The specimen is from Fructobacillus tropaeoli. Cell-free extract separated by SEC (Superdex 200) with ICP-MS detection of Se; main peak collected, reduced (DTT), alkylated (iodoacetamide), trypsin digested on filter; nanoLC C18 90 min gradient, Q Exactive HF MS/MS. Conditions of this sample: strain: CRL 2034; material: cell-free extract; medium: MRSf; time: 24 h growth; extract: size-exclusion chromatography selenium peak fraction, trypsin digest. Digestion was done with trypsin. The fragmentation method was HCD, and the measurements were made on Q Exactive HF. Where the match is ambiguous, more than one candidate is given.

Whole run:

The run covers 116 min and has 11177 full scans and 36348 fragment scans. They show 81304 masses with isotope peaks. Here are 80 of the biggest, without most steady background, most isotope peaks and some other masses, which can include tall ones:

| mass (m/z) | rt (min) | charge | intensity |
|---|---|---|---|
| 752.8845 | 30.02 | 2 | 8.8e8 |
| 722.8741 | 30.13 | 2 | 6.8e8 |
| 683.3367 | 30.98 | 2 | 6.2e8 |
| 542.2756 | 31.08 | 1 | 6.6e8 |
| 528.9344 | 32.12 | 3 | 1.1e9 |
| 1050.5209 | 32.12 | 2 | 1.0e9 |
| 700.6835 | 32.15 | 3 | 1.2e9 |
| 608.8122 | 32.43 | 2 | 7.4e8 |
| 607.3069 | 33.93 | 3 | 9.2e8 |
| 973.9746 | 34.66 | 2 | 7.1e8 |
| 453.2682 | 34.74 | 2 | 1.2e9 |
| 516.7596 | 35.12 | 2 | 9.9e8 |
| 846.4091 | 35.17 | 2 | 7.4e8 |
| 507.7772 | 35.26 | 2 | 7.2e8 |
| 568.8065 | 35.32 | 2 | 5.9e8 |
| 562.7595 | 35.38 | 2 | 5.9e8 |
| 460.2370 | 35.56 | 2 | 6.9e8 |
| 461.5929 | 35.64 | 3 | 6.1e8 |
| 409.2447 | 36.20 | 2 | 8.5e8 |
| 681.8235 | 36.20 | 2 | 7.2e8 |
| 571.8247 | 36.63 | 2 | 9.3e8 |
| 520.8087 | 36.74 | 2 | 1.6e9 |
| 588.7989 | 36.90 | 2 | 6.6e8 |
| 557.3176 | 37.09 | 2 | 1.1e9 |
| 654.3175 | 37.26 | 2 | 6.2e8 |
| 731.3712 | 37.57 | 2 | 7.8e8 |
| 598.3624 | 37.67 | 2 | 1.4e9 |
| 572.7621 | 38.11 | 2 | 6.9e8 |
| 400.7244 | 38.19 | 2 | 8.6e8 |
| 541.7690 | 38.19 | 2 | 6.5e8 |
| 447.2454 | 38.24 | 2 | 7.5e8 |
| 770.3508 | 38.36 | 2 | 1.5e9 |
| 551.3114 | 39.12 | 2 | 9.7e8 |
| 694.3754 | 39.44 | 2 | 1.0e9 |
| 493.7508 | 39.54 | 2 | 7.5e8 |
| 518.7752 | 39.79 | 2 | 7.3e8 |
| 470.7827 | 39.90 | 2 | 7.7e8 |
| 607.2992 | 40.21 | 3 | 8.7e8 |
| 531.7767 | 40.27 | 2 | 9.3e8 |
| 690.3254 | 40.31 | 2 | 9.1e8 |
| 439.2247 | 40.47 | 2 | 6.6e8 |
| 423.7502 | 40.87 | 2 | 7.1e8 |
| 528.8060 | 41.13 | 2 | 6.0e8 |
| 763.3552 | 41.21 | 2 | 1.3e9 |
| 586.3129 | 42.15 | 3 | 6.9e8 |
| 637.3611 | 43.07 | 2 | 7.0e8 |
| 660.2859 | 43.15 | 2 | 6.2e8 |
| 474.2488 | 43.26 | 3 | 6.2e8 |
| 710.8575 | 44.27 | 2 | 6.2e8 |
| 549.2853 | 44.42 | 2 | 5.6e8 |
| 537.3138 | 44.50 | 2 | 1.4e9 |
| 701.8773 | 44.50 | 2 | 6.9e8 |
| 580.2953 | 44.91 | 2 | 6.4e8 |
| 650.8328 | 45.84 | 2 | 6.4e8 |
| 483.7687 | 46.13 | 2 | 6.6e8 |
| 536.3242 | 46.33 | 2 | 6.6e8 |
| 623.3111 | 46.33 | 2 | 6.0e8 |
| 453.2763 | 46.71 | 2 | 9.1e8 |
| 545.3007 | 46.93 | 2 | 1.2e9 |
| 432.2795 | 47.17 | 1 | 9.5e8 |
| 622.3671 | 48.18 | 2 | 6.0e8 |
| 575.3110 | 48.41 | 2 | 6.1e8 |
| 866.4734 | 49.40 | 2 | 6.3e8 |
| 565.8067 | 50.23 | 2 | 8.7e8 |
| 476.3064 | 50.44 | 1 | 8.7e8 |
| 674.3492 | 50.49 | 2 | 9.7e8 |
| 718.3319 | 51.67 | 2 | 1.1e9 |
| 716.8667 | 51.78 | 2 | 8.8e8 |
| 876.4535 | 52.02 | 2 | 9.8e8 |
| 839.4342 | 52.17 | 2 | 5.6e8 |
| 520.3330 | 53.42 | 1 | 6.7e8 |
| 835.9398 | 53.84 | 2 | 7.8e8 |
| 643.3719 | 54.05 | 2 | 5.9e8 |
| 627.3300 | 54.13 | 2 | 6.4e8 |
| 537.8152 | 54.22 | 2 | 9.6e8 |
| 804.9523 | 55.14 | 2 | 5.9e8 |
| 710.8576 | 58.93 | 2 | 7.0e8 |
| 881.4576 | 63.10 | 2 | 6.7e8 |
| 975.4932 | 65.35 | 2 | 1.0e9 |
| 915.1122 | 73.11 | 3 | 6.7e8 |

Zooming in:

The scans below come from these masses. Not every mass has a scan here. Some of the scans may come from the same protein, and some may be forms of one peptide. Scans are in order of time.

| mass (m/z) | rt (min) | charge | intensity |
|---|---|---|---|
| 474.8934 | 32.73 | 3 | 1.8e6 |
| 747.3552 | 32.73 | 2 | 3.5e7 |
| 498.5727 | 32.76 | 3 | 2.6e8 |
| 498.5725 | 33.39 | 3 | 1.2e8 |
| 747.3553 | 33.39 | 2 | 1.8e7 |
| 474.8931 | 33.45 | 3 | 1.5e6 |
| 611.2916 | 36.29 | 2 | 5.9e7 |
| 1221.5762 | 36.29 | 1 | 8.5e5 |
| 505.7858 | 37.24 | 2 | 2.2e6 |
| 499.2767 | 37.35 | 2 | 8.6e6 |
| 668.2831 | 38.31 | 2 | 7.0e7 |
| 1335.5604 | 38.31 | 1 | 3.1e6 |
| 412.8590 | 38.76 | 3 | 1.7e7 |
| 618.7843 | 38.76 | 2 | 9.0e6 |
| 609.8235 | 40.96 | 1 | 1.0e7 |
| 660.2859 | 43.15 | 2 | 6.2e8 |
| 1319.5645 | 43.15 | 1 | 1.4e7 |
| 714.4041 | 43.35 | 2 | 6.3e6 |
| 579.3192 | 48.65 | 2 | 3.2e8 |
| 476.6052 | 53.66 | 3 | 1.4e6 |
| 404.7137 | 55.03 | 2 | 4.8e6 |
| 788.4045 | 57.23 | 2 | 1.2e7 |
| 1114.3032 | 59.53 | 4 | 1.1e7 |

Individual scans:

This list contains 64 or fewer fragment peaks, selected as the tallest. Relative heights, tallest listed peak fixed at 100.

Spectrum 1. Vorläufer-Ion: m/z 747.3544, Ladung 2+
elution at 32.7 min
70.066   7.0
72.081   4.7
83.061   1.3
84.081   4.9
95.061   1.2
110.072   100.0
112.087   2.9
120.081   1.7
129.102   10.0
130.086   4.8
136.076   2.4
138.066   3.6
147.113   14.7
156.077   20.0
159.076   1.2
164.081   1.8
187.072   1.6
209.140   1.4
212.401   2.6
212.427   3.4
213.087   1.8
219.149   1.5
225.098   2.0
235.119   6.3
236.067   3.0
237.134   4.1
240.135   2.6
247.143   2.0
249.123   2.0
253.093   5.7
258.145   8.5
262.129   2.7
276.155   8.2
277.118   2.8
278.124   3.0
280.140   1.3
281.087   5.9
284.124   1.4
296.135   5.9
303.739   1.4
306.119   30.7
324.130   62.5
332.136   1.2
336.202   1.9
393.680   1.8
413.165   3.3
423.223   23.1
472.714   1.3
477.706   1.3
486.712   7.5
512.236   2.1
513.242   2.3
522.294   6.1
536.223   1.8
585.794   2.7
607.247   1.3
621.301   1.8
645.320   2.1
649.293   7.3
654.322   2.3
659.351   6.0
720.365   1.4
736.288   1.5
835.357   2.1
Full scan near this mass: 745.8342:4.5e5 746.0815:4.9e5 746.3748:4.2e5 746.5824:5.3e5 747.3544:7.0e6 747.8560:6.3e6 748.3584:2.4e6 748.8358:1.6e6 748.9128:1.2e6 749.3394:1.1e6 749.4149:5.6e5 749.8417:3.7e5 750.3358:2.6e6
ID: ADHPDAEVHVFEK - 99%
Annotation: [(110.07, "imm H"), (324.13, "b3"), (306.12, "b3-H2O"), (423.22, "y3"), (147.11, "y1"), (129.10, "y1-H2O"), (258.15, "y2-H2O"), (276.16, "y2"), (486.71, "b9^2+"), (649.29, "internal PDAEVH"), (70.07, "imm P"), (235.12, "internal HP"), (522.29, "y4"), (659.35, "y5"), (296.14, "a3"), (253.09, "internal DH"), (84.08, "imm K-NH3"), (130.09, "y1-NH3"), (72.08, "imm V"), (237.13, "internal VH"), (413.17, "internal PDAE"), (277.12, "internal FE"), (585.79, "y10^2+"), (513.24, "internal HVFE"), (654.32, "y11^2+"), (835.36, "b8"), (512.24, "internal PDAEV"), (645.32, "y11-H2O^2+"), (225.10, "internal DH-CO"), (249.12, "internal FE-CO"), (247.14, "internal VF"), (336.20, "internal VHV"), (213.09, "internal PD"), (120.08, "imm F"), (187.07, "b2"), (736.29, "b7"), (219.15, "internal VF-CO"), (209.14, "internal VH-CO"), (284.12, "internal PDA"), (607.25, "b6"), (477.71, "b9-H2O^2+"), (159.08, "a2")]

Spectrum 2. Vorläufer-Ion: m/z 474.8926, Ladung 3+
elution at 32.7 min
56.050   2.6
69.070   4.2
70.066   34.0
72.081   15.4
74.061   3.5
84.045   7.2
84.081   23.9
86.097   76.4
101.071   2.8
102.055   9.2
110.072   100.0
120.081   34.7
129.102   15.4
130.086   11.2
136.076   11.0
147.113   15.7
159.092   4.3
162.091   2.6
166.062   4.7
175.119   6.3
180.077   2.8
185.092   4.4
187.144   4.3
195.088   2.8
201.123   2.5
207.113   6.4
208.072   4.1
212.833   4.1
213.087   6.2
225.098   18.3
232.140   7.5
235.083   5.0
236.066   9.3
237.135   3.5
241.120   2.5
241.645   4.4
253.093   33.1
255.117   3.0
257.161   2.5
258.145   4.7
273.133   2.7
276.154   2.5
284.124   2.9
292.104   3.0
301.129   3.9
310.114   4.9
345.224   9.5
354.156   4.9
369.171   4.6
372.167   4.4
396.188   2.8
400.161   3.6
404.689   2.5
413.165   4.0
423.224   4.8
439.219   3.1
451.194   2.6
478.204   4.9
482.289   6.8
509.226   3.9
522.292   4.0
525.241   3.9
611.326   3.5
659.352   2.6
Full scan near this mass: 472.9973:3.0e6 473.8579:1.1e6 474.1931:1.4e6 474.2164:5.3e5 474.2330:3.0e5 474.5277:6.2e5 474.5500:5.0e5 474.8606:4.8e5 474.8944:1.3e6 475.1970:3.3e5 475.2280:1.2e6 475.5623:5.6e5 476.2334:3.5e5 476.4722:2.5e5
Relative to scan 1, the neutral mass is about 71.04 Da lighter. The two peak together, so the shorter may have broken off the longer in the ion source. Recurring here: that scan's y1, y2, y3, y4 and y5. Shifted by that mass, divided by the ion's charge: scan 1's b3 to 253.09 (b2 here), b9^2+ to 451.19 (b8^2+ here).
ID: DHPDAEVHVFEK - 99%
Annotation: [(110.07, "imm H"), (120.08, "imm F"), (70.07, "imm P"), (253.09, "b2"), (84.08, "imm K-NH3"), (225.10, "a2"), (147.11, "y1"), (72.08, "imm V"), (129.10, "y1-H2O"), (130.09, "y1-NH3"), (102.06, "imm E"), (84.05, "imm E-H2O"), (213.09, "internal PD"), (235.08, "b2-H2O"), (423.22, "y3"), (258.15, "y2-H2O"), (185.09, "internal PD-CO"), (413.17, "internal PDAE"), (522.29, "y4"), (237.14, "internal VH"), (74.06, "y1^2+"), (284.12, "internal PDA"), (659.35, "y5"), (451.19, "b8^2+"), (276.15, "y2")]

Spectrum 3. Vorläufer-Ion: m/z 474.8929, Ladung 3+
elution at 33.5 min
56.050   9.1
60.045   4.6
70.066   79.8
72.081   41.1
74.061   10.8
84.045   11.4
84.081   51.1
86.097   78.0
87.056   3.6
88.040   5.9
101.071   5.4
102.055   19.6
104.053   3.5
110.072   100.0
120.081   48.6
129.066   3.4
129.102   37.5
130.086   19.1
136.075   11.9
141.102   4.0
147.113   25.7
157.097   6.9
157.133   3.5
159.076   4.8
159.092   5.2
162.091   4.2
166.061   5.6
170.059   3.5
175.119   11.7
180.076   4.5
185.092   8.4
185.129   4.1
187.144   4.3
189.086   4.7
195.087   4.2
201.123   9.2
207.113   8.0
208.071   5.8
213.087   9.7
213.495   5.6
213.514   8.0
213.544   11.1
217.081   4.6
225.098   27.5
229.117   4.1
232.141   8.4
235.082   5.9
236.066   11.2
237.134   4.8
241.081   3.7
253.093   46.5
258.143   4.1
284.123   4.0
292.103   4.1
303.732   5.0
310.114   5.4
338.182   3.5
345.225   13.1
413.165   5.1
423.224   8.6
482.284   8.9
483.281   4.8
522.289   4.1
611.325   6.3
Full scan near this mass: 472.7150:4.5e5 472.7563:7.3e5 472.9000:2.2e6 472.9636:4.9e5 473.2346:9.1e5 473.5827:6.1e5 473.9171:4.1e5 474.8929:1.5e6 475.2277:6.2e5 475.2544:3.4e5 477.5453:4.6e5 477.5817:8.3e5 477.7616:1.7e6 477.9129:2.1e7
ID: DHPDAEVHVFEK - 25%
Annotation: [(110.07, "imm H"), (70.07, "imm P"), (84.08, "imm K-NH3"), (120.08, "imm F"), (253.09, "b2"), (72.08, "imm V"), (129.10, "y1-H2O"), (225.10, "a2"), (147.11, "y1"), (102.06, "imm E"), (130.09, "y1-NH3"), (84.05, "imm E-H2O"), (74.06, "y1^2+"), (213.09, "internal PD"), (201.12, "internal EV-CO"), (423.22, "y3"), (185.09, "internal PD-CO"), (235.08, "b2-H2O"), (88.04, "a1"), (413.17, "internal PDAE"), (237.13, "internal VH"), (258.14, "y2-H2O"), (522.29, "y4"), (229.12, "internal EV"), (284.12, "internal PDA")]

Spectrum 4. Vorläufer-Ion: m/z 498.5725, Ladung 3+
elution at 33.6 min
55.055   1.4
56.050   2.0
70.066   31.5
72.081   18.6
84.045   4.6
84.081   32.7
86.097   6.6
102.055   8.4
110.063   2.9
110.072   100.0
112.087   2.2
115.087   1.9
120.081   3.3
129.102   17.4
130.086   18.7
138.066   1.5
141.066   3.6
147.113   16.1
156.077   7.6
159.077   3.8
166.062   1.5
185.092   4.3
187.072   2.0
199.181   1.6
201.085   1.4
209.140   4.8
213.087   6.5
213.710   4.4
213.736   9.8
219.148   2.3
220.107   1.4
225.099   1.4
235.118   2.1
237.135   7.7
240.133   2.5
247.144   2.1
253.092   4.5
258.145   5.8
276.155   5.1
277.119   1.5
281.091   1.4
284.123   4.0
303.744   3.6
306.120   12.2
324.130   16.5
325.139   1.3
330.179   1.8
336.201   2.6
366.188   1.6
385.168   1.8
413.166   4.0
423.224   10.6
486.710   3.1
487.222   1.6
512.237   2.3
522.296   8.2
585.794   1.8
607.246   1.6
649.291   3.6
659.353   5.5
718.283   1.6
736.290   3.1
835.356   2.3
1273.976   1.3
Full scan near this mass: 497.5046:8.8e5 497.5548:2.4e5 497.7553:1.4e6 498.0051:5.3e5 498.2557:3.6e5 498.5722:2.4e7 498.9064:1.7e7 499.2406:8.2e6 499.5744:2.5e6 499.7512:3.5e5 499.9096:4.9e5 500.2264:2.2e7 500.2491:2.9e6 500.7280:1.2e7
The same neutral mass as scan 1, in a different charge state. Shared peaks include scan 1's b8, b9^2+, y1, y2, y3, y4, y5 and y10^2+.
ID: ADHPDAEVHVFEK - 99%
Annotation: [(110.07, "imm H"), (84.08, "imm K-NH3"), (70.07, "imm P"), (130.09, "y1-NH3"), (72.08, "imm V"), (129.10, "y1-H2O"), (324.13, "b3"), (147.11, "y1"), (306.12, "b3-H2O"), (423.22, "y3"), (102.06, "imm E"), (522.30, "y4"), (237.14, "internal VH"), (213.09, "internal PD"), (258.15, "y2-H2O"), (659.35, "y5"), (276.16, "y2"), (209.14, "internal VH-CO"), (84.05, "imm E-H2O"), (253.09, "internal DH"), (185.09, "internal PD-CO"), (413.17, "internal PDAE"), (284.12, "internal PDA"), (159.08, "a2"), (649.29, "internal PDAEVH"), (120.08, "imm F"), (736.29, "b7"), (486.71, "b9^2+"), (336.20, "internal VHV"), (512.24, "internal PDAEV"), (219.15, "internal VF-CO"), (835.36, "b8"), (247.14, "internal VF"), (235.12, "internal HP"), (187.07, "b2"), (330.18, "y5^2+"), (585.79, "y10^2+"), (718.28, "b7-H2O"), (607.25, "b6"), (277.12, "internal FE"), (225.10, "internal DH-CO"), (201.09, "internal AE")]

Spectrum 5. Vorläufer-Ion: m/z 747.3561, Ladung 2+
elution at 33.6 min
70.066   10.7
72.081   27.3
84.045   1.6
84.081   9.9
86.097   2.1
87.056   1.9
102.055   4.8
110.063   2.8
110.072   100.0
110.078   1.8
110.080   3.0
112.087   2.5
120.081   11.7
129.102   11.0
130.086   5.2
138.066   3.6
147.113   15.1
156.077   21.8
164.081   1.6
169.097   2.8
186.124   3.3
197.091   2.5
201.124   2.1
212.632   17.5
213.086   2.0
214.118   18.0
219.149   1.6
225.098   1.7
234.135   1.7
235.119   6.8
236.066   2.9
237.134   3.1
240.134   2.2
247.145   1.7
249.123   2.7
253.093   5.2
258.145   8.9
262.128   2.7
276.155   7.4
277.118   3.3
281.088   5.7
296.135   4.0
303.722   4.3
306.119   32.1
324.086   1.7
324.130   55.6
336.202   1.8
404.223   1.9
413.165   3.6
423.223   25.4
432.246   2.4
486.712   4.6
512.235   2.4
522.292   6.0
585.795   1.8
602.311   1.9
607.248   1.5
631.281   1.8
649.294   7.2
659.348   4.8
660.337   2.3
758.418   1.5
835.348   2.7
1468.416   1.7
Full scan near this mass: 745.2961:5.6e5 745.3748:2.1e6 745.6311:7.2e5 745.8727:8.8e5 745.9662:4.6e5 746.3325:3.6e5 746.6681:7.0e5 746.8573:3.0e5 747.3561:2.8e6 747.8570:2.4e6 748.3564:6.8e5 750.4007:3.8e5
Same neutral mass as scan 4, at another charge and at about the same time. Shared peaks include that scan's b6, b9^2+, y1, y2, y3, y4, y5 and y10^2+.
ID: ADHPDAEVHVFEK - 99%
Annotation: [(110.07, "imm H"), (324.13, "b3"), (306.12, "b3-H2O"), (72.08, "imm V"), (423.22, "y3"), (147.11, "y1"), (120.08, "imm F"), (129.10, "y1-H2O"), (70.07, "imm P"), (84.08, "imm K-NH3"), (258.15, "y2-H2O"), (276.16, "y2"), (649.29, "internal PDAEVH"), (235.12, "internal HP"), (522.29, "y4"), (130.09, "y1-NH3"), (253.09, "internal DH"), (102.06, "imm E"), (659.35, "y5"), (486.71, "b9^2+"), (296.14, "a3"), (413.17, "internal PDAE"), (277.12, "internal FE"), (237.13, "internal VH"), (249.12, "internal FE-CO"), (512.24, "internal PDAEV"), (213.09, "internal PD"), (336.20, "internal VHV"), (585.80, "y10^2+"), (225.10, "internal DH-CO"), (247.15, "internal VF"), (219.15, "internal VF-CO"), (84.05, "imm E-H2O"), (607.25, "b6"), (758.42, "y6")]

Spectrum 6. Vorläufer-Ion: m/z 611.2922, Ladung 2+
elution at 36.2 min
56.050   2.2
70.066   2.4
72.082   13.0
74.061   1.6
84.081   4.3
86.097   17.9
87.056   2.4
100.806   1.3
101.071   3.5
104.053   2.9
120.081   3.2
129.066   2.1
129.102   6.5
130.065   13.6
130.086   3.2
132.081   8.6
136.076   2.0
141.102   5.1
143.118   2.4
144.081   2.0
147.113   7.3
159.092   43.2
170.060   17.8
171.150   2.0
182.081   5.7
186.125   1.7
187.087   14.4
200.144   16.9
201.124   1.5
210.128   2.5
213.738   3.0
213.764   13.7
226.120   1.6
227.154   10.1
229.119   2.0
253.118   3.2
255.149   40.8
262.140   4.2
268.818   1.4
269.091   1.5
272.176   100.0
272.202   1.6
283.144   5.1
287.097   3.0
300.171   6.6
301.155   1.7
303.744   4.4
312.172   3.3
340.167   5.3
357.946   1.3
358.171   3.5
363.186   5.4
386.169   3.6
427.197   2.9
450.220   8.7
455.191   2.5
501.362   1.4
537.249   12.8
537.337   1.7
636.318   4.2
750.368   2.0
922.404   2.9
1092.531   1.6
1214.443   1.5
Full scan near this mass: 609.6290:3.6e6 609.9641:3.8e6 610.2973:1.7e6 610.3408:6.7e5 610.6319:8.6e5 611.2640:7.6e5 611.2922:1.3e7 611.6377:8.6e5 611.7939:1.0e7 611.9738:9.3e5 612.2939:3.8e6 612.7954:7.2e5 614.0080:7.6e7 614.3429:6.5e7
ID: WIGDNVSSTDK - 99%
Annotation: [(272.18, "a2"), (159.09, "imm W"), (86.10, "imm L/I"), (72.08, "imm V"), (537.25, "y5"), (450.22, "y4"), (147.11, "y1"), (300.17, "b2"), (129.10, "y1-H2O"), (363.19, "y3"), (84.08, "imm K-NH3"), (262.14, "y2"), (636.32, "y6"), (386.17, "internal GDNV"), (130.09, "y1-NH3"), (287.10, "internal GDN"), (922.40, "y9"), (87.06, "imm N"), (750.37, "y7"), (74.06, "imm T")]

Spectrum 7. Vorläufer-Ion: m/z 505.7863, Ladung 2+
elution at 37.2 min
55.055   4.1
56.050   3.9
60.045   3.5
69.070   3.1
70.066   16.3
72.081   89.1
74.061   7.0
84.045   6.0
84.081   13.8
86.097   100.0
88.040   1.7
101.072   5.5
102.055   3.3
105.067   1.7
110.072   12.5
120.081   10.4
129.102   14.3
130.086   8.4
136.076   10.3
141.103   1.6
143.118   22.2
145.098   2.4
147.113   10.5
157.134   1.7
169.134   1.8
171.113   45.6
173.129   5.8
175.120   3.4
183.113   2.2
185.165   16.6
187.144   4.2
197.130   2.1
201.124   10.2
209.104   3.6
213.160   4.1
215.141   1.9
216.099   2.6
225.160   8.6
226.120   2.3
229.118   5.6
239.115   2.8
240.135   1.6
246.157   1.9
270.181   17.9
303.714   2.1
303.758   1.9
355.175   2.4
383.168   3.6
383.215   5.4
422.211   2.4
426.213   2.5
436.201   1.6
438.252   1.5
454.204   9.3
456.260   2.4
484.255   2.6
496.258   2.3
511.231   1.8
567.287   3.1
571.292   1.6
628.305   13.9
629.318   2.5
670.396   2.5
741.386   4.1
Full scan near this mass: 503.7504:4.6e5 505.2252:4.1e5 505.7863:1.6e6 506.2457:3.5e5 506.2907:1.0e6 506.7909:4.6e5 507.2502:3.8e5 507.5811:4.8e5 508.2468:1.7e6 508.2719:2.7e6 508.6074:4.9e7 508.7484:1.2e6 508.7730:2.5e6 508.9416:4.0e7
ID: VAVIGSTHAGV - 99%
Annotation: [(86.10, "imm L/I"), (72.08, "imm V"), (171.11, "b2"), (143.12, "a2"), (270.18, "b3"), (185.17, "internal VI-CO"), (628.31, "y7"), (110.07, "imm H"), (74.06, "imm T"), (383.22, "b8^2+"), (213.16, "internal VI"), (741.39, "y8"), (383.17, "internal GSTH"), (209.10, "internal HA"), (60.05, "imm S"), (239.12, "internal TH"), (484.26, "y5"), (456.26, "y10^2+"), (571.29, "y6")]

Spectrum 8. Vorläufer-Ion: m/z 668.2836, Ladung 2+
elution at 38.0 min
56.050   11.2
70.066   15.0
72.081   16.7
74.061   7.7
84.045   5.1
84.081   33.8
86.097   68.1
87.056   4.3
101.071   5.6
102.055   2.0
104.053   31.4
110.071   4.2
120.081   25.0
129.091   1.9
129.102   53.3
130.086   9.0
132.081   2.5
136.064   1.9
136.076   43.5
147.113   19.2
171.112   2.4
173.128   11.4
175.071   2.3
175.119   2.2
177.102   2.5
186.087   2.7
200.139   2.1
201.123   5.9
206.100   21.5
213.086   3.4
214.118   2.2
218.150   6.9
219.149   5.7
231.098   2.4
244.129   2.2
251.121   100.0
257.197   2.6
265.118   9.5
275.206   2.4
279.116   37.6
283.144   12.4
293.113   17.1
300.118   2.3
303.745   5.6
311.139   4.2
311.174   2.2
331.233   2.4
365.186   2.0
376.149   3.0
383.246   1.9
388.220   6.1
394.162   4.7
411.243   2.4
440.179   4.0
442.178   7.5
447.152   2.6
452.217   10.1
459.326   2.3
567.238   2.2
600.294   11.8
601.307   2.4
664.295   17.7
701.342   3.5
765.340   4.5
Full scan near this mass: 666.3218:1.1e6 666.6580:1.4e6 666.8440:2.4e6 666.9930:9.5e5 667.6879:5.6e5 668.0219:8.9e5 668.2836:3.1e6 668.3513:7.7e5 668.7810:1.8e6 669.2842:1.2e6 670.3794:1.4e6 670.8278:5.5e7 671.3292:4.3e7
ID: MFYETPDSM(ox)AK - 99%
Annotation: [(251.12, "a2"), (129.10, "y1-H2O"), (136.08, "imm Y"), (279.12, "b2"), (84.08, "imm K-NH3"), (104.05, "imm M"), (120.08, "imm F"), (147.11, "y1"), (664.30, "y6"), (293.11, "internal YE"), (70.07, "imm P"), (283.14, "internal FY-CO"), (600.29, "y6-CH4SO"), (452.22, "y4"), (265.12, "internal YE-CO"), (130.09, "y1-NH3"), (74.06, "imm T"), (442.18, "b3"), (218.15, "y2"), (388.22, "y4-CH4SO"), (201.12, "y2-NH3"), (84.05, "imm E-H2O"), (394.16, "internal YET"), (765.34, "y7"), (311.14, "internal FY"), (440.18, "internal FYE"), (701.34, "y7-CH4SO"), (213.09, "internal PD"), (376.15, "internal YET-H2O"), (447.15, "internal PDSM(ox)"), (231.10, "internal ET"), (300.12, "internal PDS"), (567.24, "y5"), (200.14, "y2-H2O"), (365.19, "y3"), (102.06, "imm E")]

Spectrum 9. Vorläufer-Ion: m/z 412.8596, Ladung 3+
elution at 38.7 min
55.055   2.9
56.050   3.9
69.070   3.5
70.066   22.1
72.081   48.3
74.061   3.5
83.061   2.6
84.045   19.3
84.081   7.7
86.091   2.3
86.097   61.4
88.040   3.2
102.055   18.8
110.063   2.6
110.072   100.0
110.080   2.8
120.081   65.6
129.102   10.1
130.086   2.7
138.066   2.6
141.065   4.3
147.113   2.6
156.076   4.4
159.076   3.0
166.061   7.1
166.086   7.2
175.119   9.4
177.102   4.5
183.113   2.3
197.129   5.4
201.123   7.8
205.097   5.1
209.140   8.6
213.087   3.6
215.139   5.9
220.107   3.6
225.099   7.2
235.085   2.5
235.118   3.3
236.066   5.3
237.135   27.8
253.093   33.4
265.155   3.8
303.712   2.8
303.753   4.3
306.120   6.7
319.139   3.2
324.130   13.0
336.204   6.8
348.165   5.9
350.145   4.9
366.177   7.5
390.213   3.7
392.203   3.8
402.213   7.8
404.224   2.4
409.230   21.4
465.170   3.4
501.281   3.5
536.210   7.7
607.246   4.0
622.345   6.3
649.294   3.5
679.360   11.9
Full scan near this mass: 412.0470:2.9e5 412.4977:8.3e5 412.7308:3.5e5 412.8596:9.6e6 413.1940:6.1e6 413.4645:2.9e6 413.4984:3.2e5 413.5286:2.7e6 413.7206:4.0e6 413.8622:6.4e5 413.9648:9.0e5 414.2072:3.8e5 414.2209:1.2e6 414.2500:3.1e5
Against scan 1, the neutral mass is about 257.14 Da lighter. The peaks in common include scan 1's b3 and b6. Moved by the same mass: scan 1's y3 to 166.09 (y1 here), y4 to 265.16 (y2 here), y5 to 402.21 (y3 here).
ID: ADHPDAEVHVF - 95%
Annotation: [(110.07, "imm H"), (120.08, "imm F"), (72.08, "imm V"), (253.09, "internal DH"), (237.14, "internal VH"), (70.07, "imm P"), (84.05, "imm E-H2O"), (102.06, "imm E"), (324.13, "b3"), (209.14, "internal VH-CO"), (402.21, "y3"), (536.21, "b5"), (366.18, "internal EVH"), (166.09, "y1"), (225.10, "internal DH-CO"), (336.20, "internal VHV"), (306.12, "b3-H2O"), (348.17, "internal EVH-H2O"), (350.15, "internal DHP"), (607.25, "b6"), (265.16, "y2"), (213.09, "internal PD"), (649.29, "internal PDAEVH"), (501.28, "y4"), (465.17, "internal DHPD"), (235.12, "internal HP"), (88.04, "imm D"), (159.08, "a2")]

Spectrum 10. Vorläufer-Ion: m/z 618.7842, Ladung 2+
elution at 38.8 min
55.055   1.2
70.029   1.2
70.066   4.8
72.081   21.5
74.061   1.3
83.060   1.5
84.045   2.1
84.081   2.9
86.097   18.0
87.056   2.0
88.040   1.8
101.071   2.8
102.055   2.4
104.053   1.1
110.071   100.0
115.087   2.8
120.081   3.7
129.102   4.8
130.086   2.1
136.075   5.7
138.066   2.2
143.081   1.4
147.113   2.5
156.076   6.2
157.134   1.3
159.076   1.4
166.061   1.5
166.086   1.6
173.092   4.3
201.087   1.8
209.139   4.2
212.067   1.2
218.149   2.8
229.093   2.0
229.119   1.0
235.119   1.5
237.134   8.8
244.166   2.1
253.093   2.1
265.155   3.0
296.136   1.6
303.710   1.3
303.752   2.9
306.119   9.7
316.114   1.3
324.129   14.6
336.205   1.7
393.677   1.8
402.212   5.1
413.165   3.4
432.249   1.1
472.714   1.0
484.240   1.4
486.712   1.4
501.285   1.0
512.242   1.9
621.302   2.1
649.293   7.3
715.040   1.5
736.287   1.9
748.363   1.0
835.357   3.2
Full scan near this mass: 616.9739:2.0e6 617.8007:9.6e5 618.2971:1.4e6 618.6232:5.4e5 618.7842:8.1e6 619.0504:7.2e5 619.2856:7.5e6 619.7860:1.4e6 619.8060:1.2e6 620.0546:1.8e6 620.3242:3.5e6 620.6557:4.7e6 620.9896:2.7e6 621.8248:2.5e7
Same neutral mass as scan 9, in a different charge state and at about the same time. The peaks in common include that scan's b3, y1, y2, y3 and y4.
ID: ADHPDAEVHVF - 95%
Annotation: [(110.07, "imm H"), (72.08, "imm V"), (324.13, "b3"), (306.12, "b3-H2O"), (237.13, "internal VH"), (649.29, "internal PDAEVH"), (402.21, "y3"), (70.07, "imm P"), (173.09, "internal AE-CO"), (209.14, "internal VH-CO"), (120.08, "imm F"), (413.17, "internal PDAE"), (835.36, "b8"), (265.16, "y2"), (102.06, "imm E"), (253.09, "internal DH"), (84.05, "imm E-H2O"), (736.29, "b7"), (88.04, "imm D"), (201.09, "internal AE"), (336.21, "internal VHV"), (296.14, "a3"), (166.09, "y1"), (235.12, "internal HP"), (159.08, "a2"), (486.71, "b9^2+"), (316.11, "internal DAE"), (229.12, "internal EV"), (501.29, "y4")]

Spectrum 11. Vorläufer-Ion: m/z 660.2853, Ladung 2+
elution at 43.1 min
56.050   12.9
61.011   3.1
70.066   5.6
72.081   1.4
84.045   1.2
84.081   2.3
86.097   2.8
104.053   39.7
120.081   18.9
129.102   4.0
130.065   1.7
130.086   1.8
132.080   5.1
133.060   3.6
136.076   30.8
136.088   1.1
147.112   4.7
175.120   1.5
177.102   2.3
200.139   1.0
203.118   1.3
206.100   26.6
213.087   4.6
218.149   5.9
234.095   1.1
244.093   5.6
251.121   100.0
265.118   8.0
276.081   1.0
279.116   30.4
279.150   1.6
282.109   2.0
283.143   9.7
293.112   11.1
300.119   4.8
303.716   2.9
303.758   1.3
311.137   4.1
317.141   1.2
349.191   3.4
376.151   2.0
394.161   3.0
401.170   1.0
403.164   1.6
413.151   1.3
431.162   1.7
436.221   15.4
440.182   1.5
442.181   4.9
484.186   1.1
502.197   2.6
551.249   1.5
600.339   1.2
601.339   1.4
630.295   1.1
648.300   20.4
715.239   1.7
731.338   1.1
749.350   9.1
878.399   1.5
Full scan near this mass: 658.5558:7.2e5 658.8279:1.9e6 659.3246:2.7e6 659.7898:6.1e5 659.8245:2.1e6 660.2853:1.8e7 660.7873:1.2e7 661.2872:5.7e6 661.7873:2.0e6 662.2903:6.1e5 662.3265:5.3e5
Relative to scan 8, this peptide measures about 16.00 Da lighter. Recurring here: that scan's b2, b3, y1 and y2. Shifted by that mass: that scan's y3 to 349.19, y4 to 436.22, y5 to 551.25, y6 to 648.30, y7 to 749.35.
ID: MFYETPDSMAK - 99%
Annotation: [(251.12, "a2"), (104.05, "imm M"), (136.08, "imm Y"), (279.12, "b2"), (648.30, "y6"), (120.08, "imm F"), (436.22, "y4"), (293.11, "internal YE"), (283.14, "internal FY-CO"), (749.35, "y7"), (265.12, "internal YE-CO"), (218.15, "y2"), (70.07, "imm P"), (442.18, "b3"), (300.12, "internal PDS"), (147.11, "y1"), (213.09, "internal PD"), (311.14, "internal FY"), (129.10, "y1-H2O"), (349.19, "y3"), (394.16, "internal YET"), (502.20, "internal PDSMA"), (84.08, "imm K-NH3"), (282.11, "internal PDS-H2O"), (376.15, "internal YET-H2O"), (130.09, "y1-NH3"), (431.16, "internal PDSM"), (878.40, "y8"), (551.25, "y5"), (440.18, "internal FYE"), (84.05, "imm E-H2O"), (731.34, "y7-H2O"), (630.30, "y6-H2O"), (200.14, "y2-H2O")]

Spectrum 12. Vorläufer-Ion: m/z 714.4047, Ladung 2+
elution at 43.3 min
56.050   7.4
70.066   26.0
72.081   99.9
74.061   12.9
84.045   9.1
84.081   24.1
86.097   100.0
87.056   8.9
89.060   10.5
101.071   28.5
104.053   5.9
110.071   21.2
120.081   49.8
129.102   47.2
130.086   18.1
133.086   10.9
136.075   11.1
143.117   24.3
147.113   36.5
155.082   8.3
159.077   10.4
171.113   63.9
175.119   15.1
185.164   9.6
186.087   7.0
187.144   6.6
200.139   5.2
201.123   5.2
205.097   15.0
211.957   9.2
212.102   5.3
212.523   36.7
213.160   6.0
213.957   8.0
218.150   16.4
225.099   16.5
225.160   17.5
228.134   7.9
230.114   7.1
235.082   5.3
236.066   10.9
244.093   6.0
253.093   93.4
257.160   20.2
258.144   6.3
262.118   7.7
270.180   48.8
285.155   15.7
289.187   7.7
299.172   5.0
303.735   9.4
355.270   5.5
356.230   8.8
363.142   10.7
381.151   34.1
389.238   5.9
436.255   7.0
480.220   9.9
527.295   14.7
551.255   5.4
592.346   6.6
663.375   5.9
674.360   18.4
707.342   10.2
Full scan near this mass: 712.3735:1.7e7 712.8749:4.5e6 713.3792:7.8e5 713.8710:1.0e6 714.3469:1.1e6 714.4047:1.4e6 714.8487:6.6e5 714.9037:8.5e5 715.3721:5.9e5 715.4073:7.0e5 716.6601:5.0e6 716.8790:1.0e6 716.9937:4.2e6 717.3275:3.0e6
ID: VAVIGSTHAGVFAAK - 99%
Annotation: [(86.10, "imm L/I"), (72.08, "imm V"), (171.11, "b2"), (120.08, "imm F"), (270.18, "b3"), (129.10, "y1-H2O"), (147.11, "y1"), (143.12, "a2"), (84.08, "imm K-NH3"), (110.07, "imm H"), (130.09, "y1-NH3"), (218.15, "y2"), (74.06, "imm T"), (185.16, "internal VI-CO"), (228.13, "internal AGV"), (289.19, "y3"), (436.26, "y4"), (592.35, "y6"), (258.14, "internal IGS"), (213.16, "internal VI"), (663.38, "y7"), (200.14, "y2-H2O"), (201.12, "y2-NH3")]

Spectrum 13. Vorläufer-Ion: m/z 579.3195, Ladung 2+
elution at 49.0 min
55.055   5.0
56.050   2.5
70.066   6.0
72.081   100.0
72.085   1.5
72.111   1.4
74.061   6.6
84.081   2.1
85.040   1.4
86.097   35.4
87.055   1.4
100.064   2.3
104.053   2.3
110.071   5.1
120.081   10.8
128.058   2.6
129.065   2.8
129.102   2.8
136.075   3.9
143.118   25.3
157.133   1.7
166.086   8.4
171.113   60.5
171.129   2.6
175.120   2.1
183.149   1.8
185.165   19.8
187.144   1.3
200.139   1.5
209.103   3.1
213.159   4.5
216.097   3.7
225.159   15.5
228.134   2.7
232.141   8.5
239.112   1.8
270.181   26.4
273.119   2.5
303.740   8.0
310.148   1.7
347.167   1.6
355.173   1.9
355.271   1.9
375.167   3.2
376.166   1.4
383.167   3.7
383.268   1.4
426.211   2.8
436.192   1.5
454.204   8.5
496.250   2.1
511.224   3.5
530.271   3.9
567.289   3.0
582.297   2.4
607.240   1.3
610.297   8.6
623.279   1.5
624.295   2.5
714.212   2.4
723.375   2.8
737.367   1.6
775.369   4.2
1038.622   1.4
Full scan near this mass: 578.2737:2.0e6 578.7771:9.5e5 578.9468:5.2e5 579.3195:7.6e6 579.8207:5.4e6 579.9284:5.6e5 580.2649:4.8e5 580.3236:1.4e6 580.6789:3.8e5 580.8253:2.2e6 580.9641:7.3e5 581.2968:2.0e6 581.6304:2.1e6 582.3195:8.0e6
ID: VAVIGSTHAGVF - 25%
Annotation: [(72.08, "imm V"), (171.11, "b2"), (86.10, "imm L/I"), (270.18, "b3"), (143.12, "a2"), (185.17, "internal VI-CO"), (120.08, "imm F"), (166.09, "y1"), (74.06, "imm T"), (110.07, "imm H"), (213.16, "internal VI"), (775.37, "y8"), (530.27, "y5"), (383.17, "internal GSTH"), (209.10, "internal HA"), (129.07, "internal AG"), (228.13, "internal AGV"), (355.27, "a4"), (239.11, "internal TH"), (383.27, "b4")]

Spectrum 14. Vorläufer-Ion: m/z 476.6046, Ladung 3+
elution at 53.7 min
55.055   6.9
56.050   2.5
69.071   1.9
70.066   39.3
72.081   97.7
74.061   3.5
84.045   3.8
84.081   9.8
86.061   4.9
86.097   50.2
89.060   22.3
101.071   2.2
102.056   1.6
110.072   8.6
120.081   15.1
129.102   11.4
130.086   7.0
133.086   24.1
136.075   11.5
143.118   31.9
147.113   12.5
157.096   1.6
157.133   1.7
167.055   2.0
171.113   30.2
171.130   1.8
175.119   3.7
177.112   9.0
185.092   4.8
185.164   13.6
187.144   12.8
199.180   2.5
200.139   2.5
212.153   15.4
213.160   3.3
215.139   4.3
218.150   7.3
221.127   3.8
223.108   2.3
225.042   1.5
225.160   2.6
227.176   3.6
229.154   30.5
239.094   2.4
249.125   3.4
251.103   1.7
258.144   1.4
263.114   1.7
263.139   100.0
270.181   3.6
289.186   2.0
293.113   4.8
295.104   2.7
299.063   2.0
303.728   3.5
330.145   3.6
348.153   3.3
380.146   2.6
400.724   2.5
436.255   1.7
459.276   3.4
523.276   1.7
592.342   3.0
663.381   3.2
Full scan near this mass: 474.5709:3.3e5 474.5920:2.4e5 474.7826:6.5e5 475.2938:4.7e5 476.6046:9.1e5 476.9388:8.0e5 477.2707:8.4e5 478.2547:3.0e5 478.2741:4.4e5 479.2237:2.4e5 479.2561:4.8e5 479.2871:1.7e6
The same neutral mass as scan 12, in a different charge state, but 10 min later. The peaks in common include scan 12's b2, b3, y1, y2, y3, y4, y6 and y7.
ID: VAVIGSTHAGVFAAK - 99%
Annotation: [(72.08, "imm V"), (86.10, "imm L/I"), (143.12, "a2"), (171.11, "b2"), (120.08, "imm F"), (185.16, "internal VI-CO"), (147.11, "y1"), (129.10, "y1-H2O"), (84.08, "imm K-NH3"), (110.07, "imm H"), (218.15, "y2"), (130.09, "y1-NH3"), (270.18, "b3"), (74.06, "y1^2+"), (213.16, "internal VI"), (663.38, "y7"), (592.34, "y6"), (400.72, "y8^2+"), (200.14, "y2-H2O"), (289.19, "y3"), (436.26, "y4"), (523.28, "y11^2+"), (157.10, "internal GV"), (258.14, "internal IGS")]

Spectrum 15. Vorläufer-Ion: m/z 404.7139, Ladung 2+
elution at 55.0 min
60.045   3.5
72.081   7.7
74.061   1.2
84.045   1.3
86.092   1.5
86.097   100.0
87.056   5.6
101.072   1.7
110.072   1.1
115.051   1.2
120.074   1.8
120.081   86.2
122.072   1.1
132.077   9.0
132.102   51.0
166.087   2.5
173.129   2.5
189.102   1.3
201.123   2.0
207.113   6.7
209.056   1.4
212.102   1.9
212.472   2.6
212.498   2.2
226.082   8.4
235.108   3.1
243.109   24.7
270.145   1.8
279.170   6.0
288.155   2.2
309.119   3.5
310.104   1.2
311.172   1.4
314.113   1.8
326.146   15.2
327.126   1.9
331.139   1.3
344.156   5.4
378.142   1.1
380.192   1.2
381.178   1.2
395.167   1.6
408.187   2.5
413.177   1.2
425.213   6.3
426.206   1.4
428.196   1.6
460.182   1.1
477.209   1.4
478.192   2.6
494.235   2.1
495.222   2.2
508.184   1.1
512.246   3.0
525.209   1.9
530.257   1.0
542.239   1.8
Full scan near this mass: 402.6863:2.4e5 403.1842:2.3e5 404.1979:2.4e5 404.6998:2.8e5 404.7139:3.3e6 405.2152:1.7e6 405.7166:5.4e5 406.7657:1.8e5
ID: NQTVSFL - 85%
Annotation: [(86.10, "imm L/I"), (120.08, "imm F"), (132.10, "y1"), (243.11, "b2"), (326.15, "b3-H2O"), (226.08, "b2-NH3"), (72.08, "imm V"), (207.11, "internal SF-CO"), (425.21, "b4-H2O"), (279.17, "y2"), (87.06, "a1"), (344.16, "b3"), (60.05, "imm S"), (235.11, "internal SF"), (512.25, "b5-H2O"), (173.13, "internal TV-CO"), (288.16, "internal TVS"), (201.12, "internal TV"), (327.13, "b3-NH3"), (270.15, "internal TVS-H2O"), (101.07, "imm Q"), (84.05, "imm Q-NH3"), (74.06, "imm T"), (530.26, "b5")]

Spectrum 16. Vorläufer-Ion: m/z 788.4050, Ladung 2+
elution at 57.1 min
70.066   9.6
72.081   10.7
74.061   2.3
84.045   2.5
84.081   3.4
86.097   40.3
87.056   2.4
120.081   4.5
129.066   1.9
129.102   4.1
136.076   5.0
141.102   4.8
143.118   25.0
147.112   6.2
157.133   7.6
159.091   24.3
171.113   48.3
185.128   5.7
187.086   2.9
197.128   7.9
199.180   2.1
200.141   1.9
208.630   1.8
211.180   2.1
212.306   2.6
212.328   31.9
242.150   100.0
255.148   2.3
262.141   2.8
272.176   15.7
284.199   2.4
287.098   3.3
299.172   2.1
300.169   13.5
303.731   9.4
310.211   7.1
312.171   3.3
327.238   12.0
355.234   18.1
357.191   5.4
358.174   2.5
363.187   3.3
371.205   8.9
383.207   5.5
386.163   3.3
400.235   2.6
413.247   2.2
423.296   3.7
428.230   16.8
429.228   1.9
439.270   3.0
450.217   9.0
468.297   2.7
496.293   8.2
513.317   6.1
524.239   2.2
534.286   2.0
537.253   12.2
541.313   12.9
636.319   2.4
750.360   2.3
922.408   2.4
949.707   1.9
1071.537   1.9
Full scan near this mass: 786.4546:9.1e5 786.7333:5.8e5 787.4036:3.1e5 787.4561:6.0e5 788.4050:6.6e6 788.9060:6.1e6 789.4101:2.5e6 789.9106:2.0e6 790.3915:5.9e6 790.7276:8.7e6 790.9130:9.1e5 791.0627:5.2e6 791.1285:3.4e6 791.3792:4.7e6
Against scan 6, the neutral mass is about 354.23 Da heavier. The peaks in common include that scan's y1, y2, y3, y4, y5, y6, y7 and y9.
ID: GIALWIGDNVSSTDK - 99%
Annotation: [(242.15, "b3"), (171.11, "b2"), (86.10, "imm L/I"), (143.12, "a2"), (159.09, "imm W"), (355.23, "b4"), (272.18, "internal LW-CO"), (300.17, "internal LW"), (541.31, "b5"), (537.25, "y5"), (327.24, "a4"), (72.08, "imm V"), (450.22, "y4"), (371.21, "internal ALW"), (157.13, "internal IA-CO"), (147.11, "y1"), (513.32, "a5"), (185.13, "internal IA"), (357.19, "internal WIG"), (129.10, "y1-H2O"), (84.08, "imm K-NH3"), (363.19, "y3"), (287.10, "internal GDN"), (262.14, "y2"), (636.32, "y6"), (87.06, "imm N"), (922.41, "y9"), (74.06, "imm T"), (750.36, "y7")]

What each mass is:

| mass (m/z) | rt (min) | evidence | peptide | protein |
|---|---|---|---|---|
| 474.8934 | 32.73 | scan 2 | DHPDAEVHVFEK | Or a related oxidoreductase (FadH2) (A0ABN9YIA0) |
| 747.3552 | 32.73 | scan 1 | ADHPDAEVHVFEK | Or a related oxidoreductase (FadH2) (A0ABN9YIA0) |
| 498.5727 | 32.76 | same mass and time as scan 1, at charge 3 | ADHPDAEVHVFEK | Or a related oxidoreductase (FadH2) (A0ABN9YIA0) |
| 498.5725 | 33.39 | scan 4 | ADHPDAEVHVFEK | Or a related oxidoreductase (FadH2) (A0ABN9YIA0) |
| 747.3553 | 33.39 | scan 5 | ADHPDAEVHVFEK | Or a related oxidoreductase (FadH2) (A0ABN9YIA0) |
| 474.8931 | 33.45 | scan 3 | DHPDAEVHVFEK (only a guess) | Or a related oxidoreductase (FadH2) (A0ABN9YIA0), if the peptide is right |
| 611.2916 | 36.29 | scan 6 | WIGDNVSSTDK | Or a related oxidoreductase (FadH2) (A0ABN9YIA0) |
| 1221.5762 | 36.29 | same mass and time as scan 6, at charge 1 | WIGDNVSSTDK | Or a related oxidoreductase (FadH2) (A0ABN9YIA0) |
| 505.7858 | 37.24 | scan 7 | VAVIGSTHAGV | Or a related oxidoreductase (FadH2) (A0ABN9YIA0) |
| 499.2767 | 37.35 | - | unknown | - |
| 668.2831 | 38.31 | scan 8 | MFYETPDSM(ox)AK | Or a related oxidoreductase (FadH2) (A0ABN9YIA0) |
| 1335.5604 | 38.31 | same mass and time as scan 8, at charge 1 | MFYETPDSM(ox)AK | Or a related oxidoreductase (FadH2) (A0ABN9YIA0) |
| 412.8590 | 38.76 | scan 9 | ADHPDAEVHVF | Or a related oxidoreductase (FadH2) (A0ABN9YIA0) |
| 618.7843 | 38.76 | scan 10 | ADHPDAEVHVF | Or a related oxidoreductase (FadH2) (A0ABN9YIA0) |
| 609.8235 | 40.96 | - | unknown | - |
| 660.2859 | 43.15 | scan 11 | MFYETPDSMAK | Or a related oxidoreductase (FadH2) (A0ABN9YIA0) |
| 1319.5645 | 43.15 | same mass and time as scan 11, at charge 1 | MFYETPDSMAK | Or a related oxidoreductase (FadH2) (A0ABN9YIA0) |
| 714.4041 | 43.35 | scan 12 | VAVIGSTHAGVFAAK | Or a related oxidoreductase (FadH2) (A0ABN9YIA0) |
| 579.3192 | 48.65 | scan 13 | VAVIGSTHAGVF (only a guess) | Or a related oxidoreductase (FadH2) (A0ABN9YIA0), if the peptide is right |
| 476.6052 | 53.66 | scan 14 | VAVIGSTHAGVFAAK | Or a related oxidoreductase (FadH2) (A0ABN9YIA0) |
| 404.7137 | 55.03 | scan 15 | NQTVSFL | Or a related oxidoreductase (FadH2) (A0ABN9YIA0) |
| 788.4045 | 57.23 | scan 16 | GIALWIGDNVSSTDK | Or a related oxidoreductase (FadH2) (A0ABN9YIA0) |
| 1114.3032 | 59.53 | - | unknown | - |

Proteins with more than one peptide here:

- Scans 1, 2, 4, 5, 6, 7, 8, 9, 10, 11, 12, 14, 15 and 16: 9 peptides of Or a related oxidoreductase (FadH2) (R53137_KAKDMLNK_00078, A0ABN9YIA0). These scans cover residues 3-17, 21-40 and 43-68 of its 446 residues. Scans 3 and 13 may belong here too.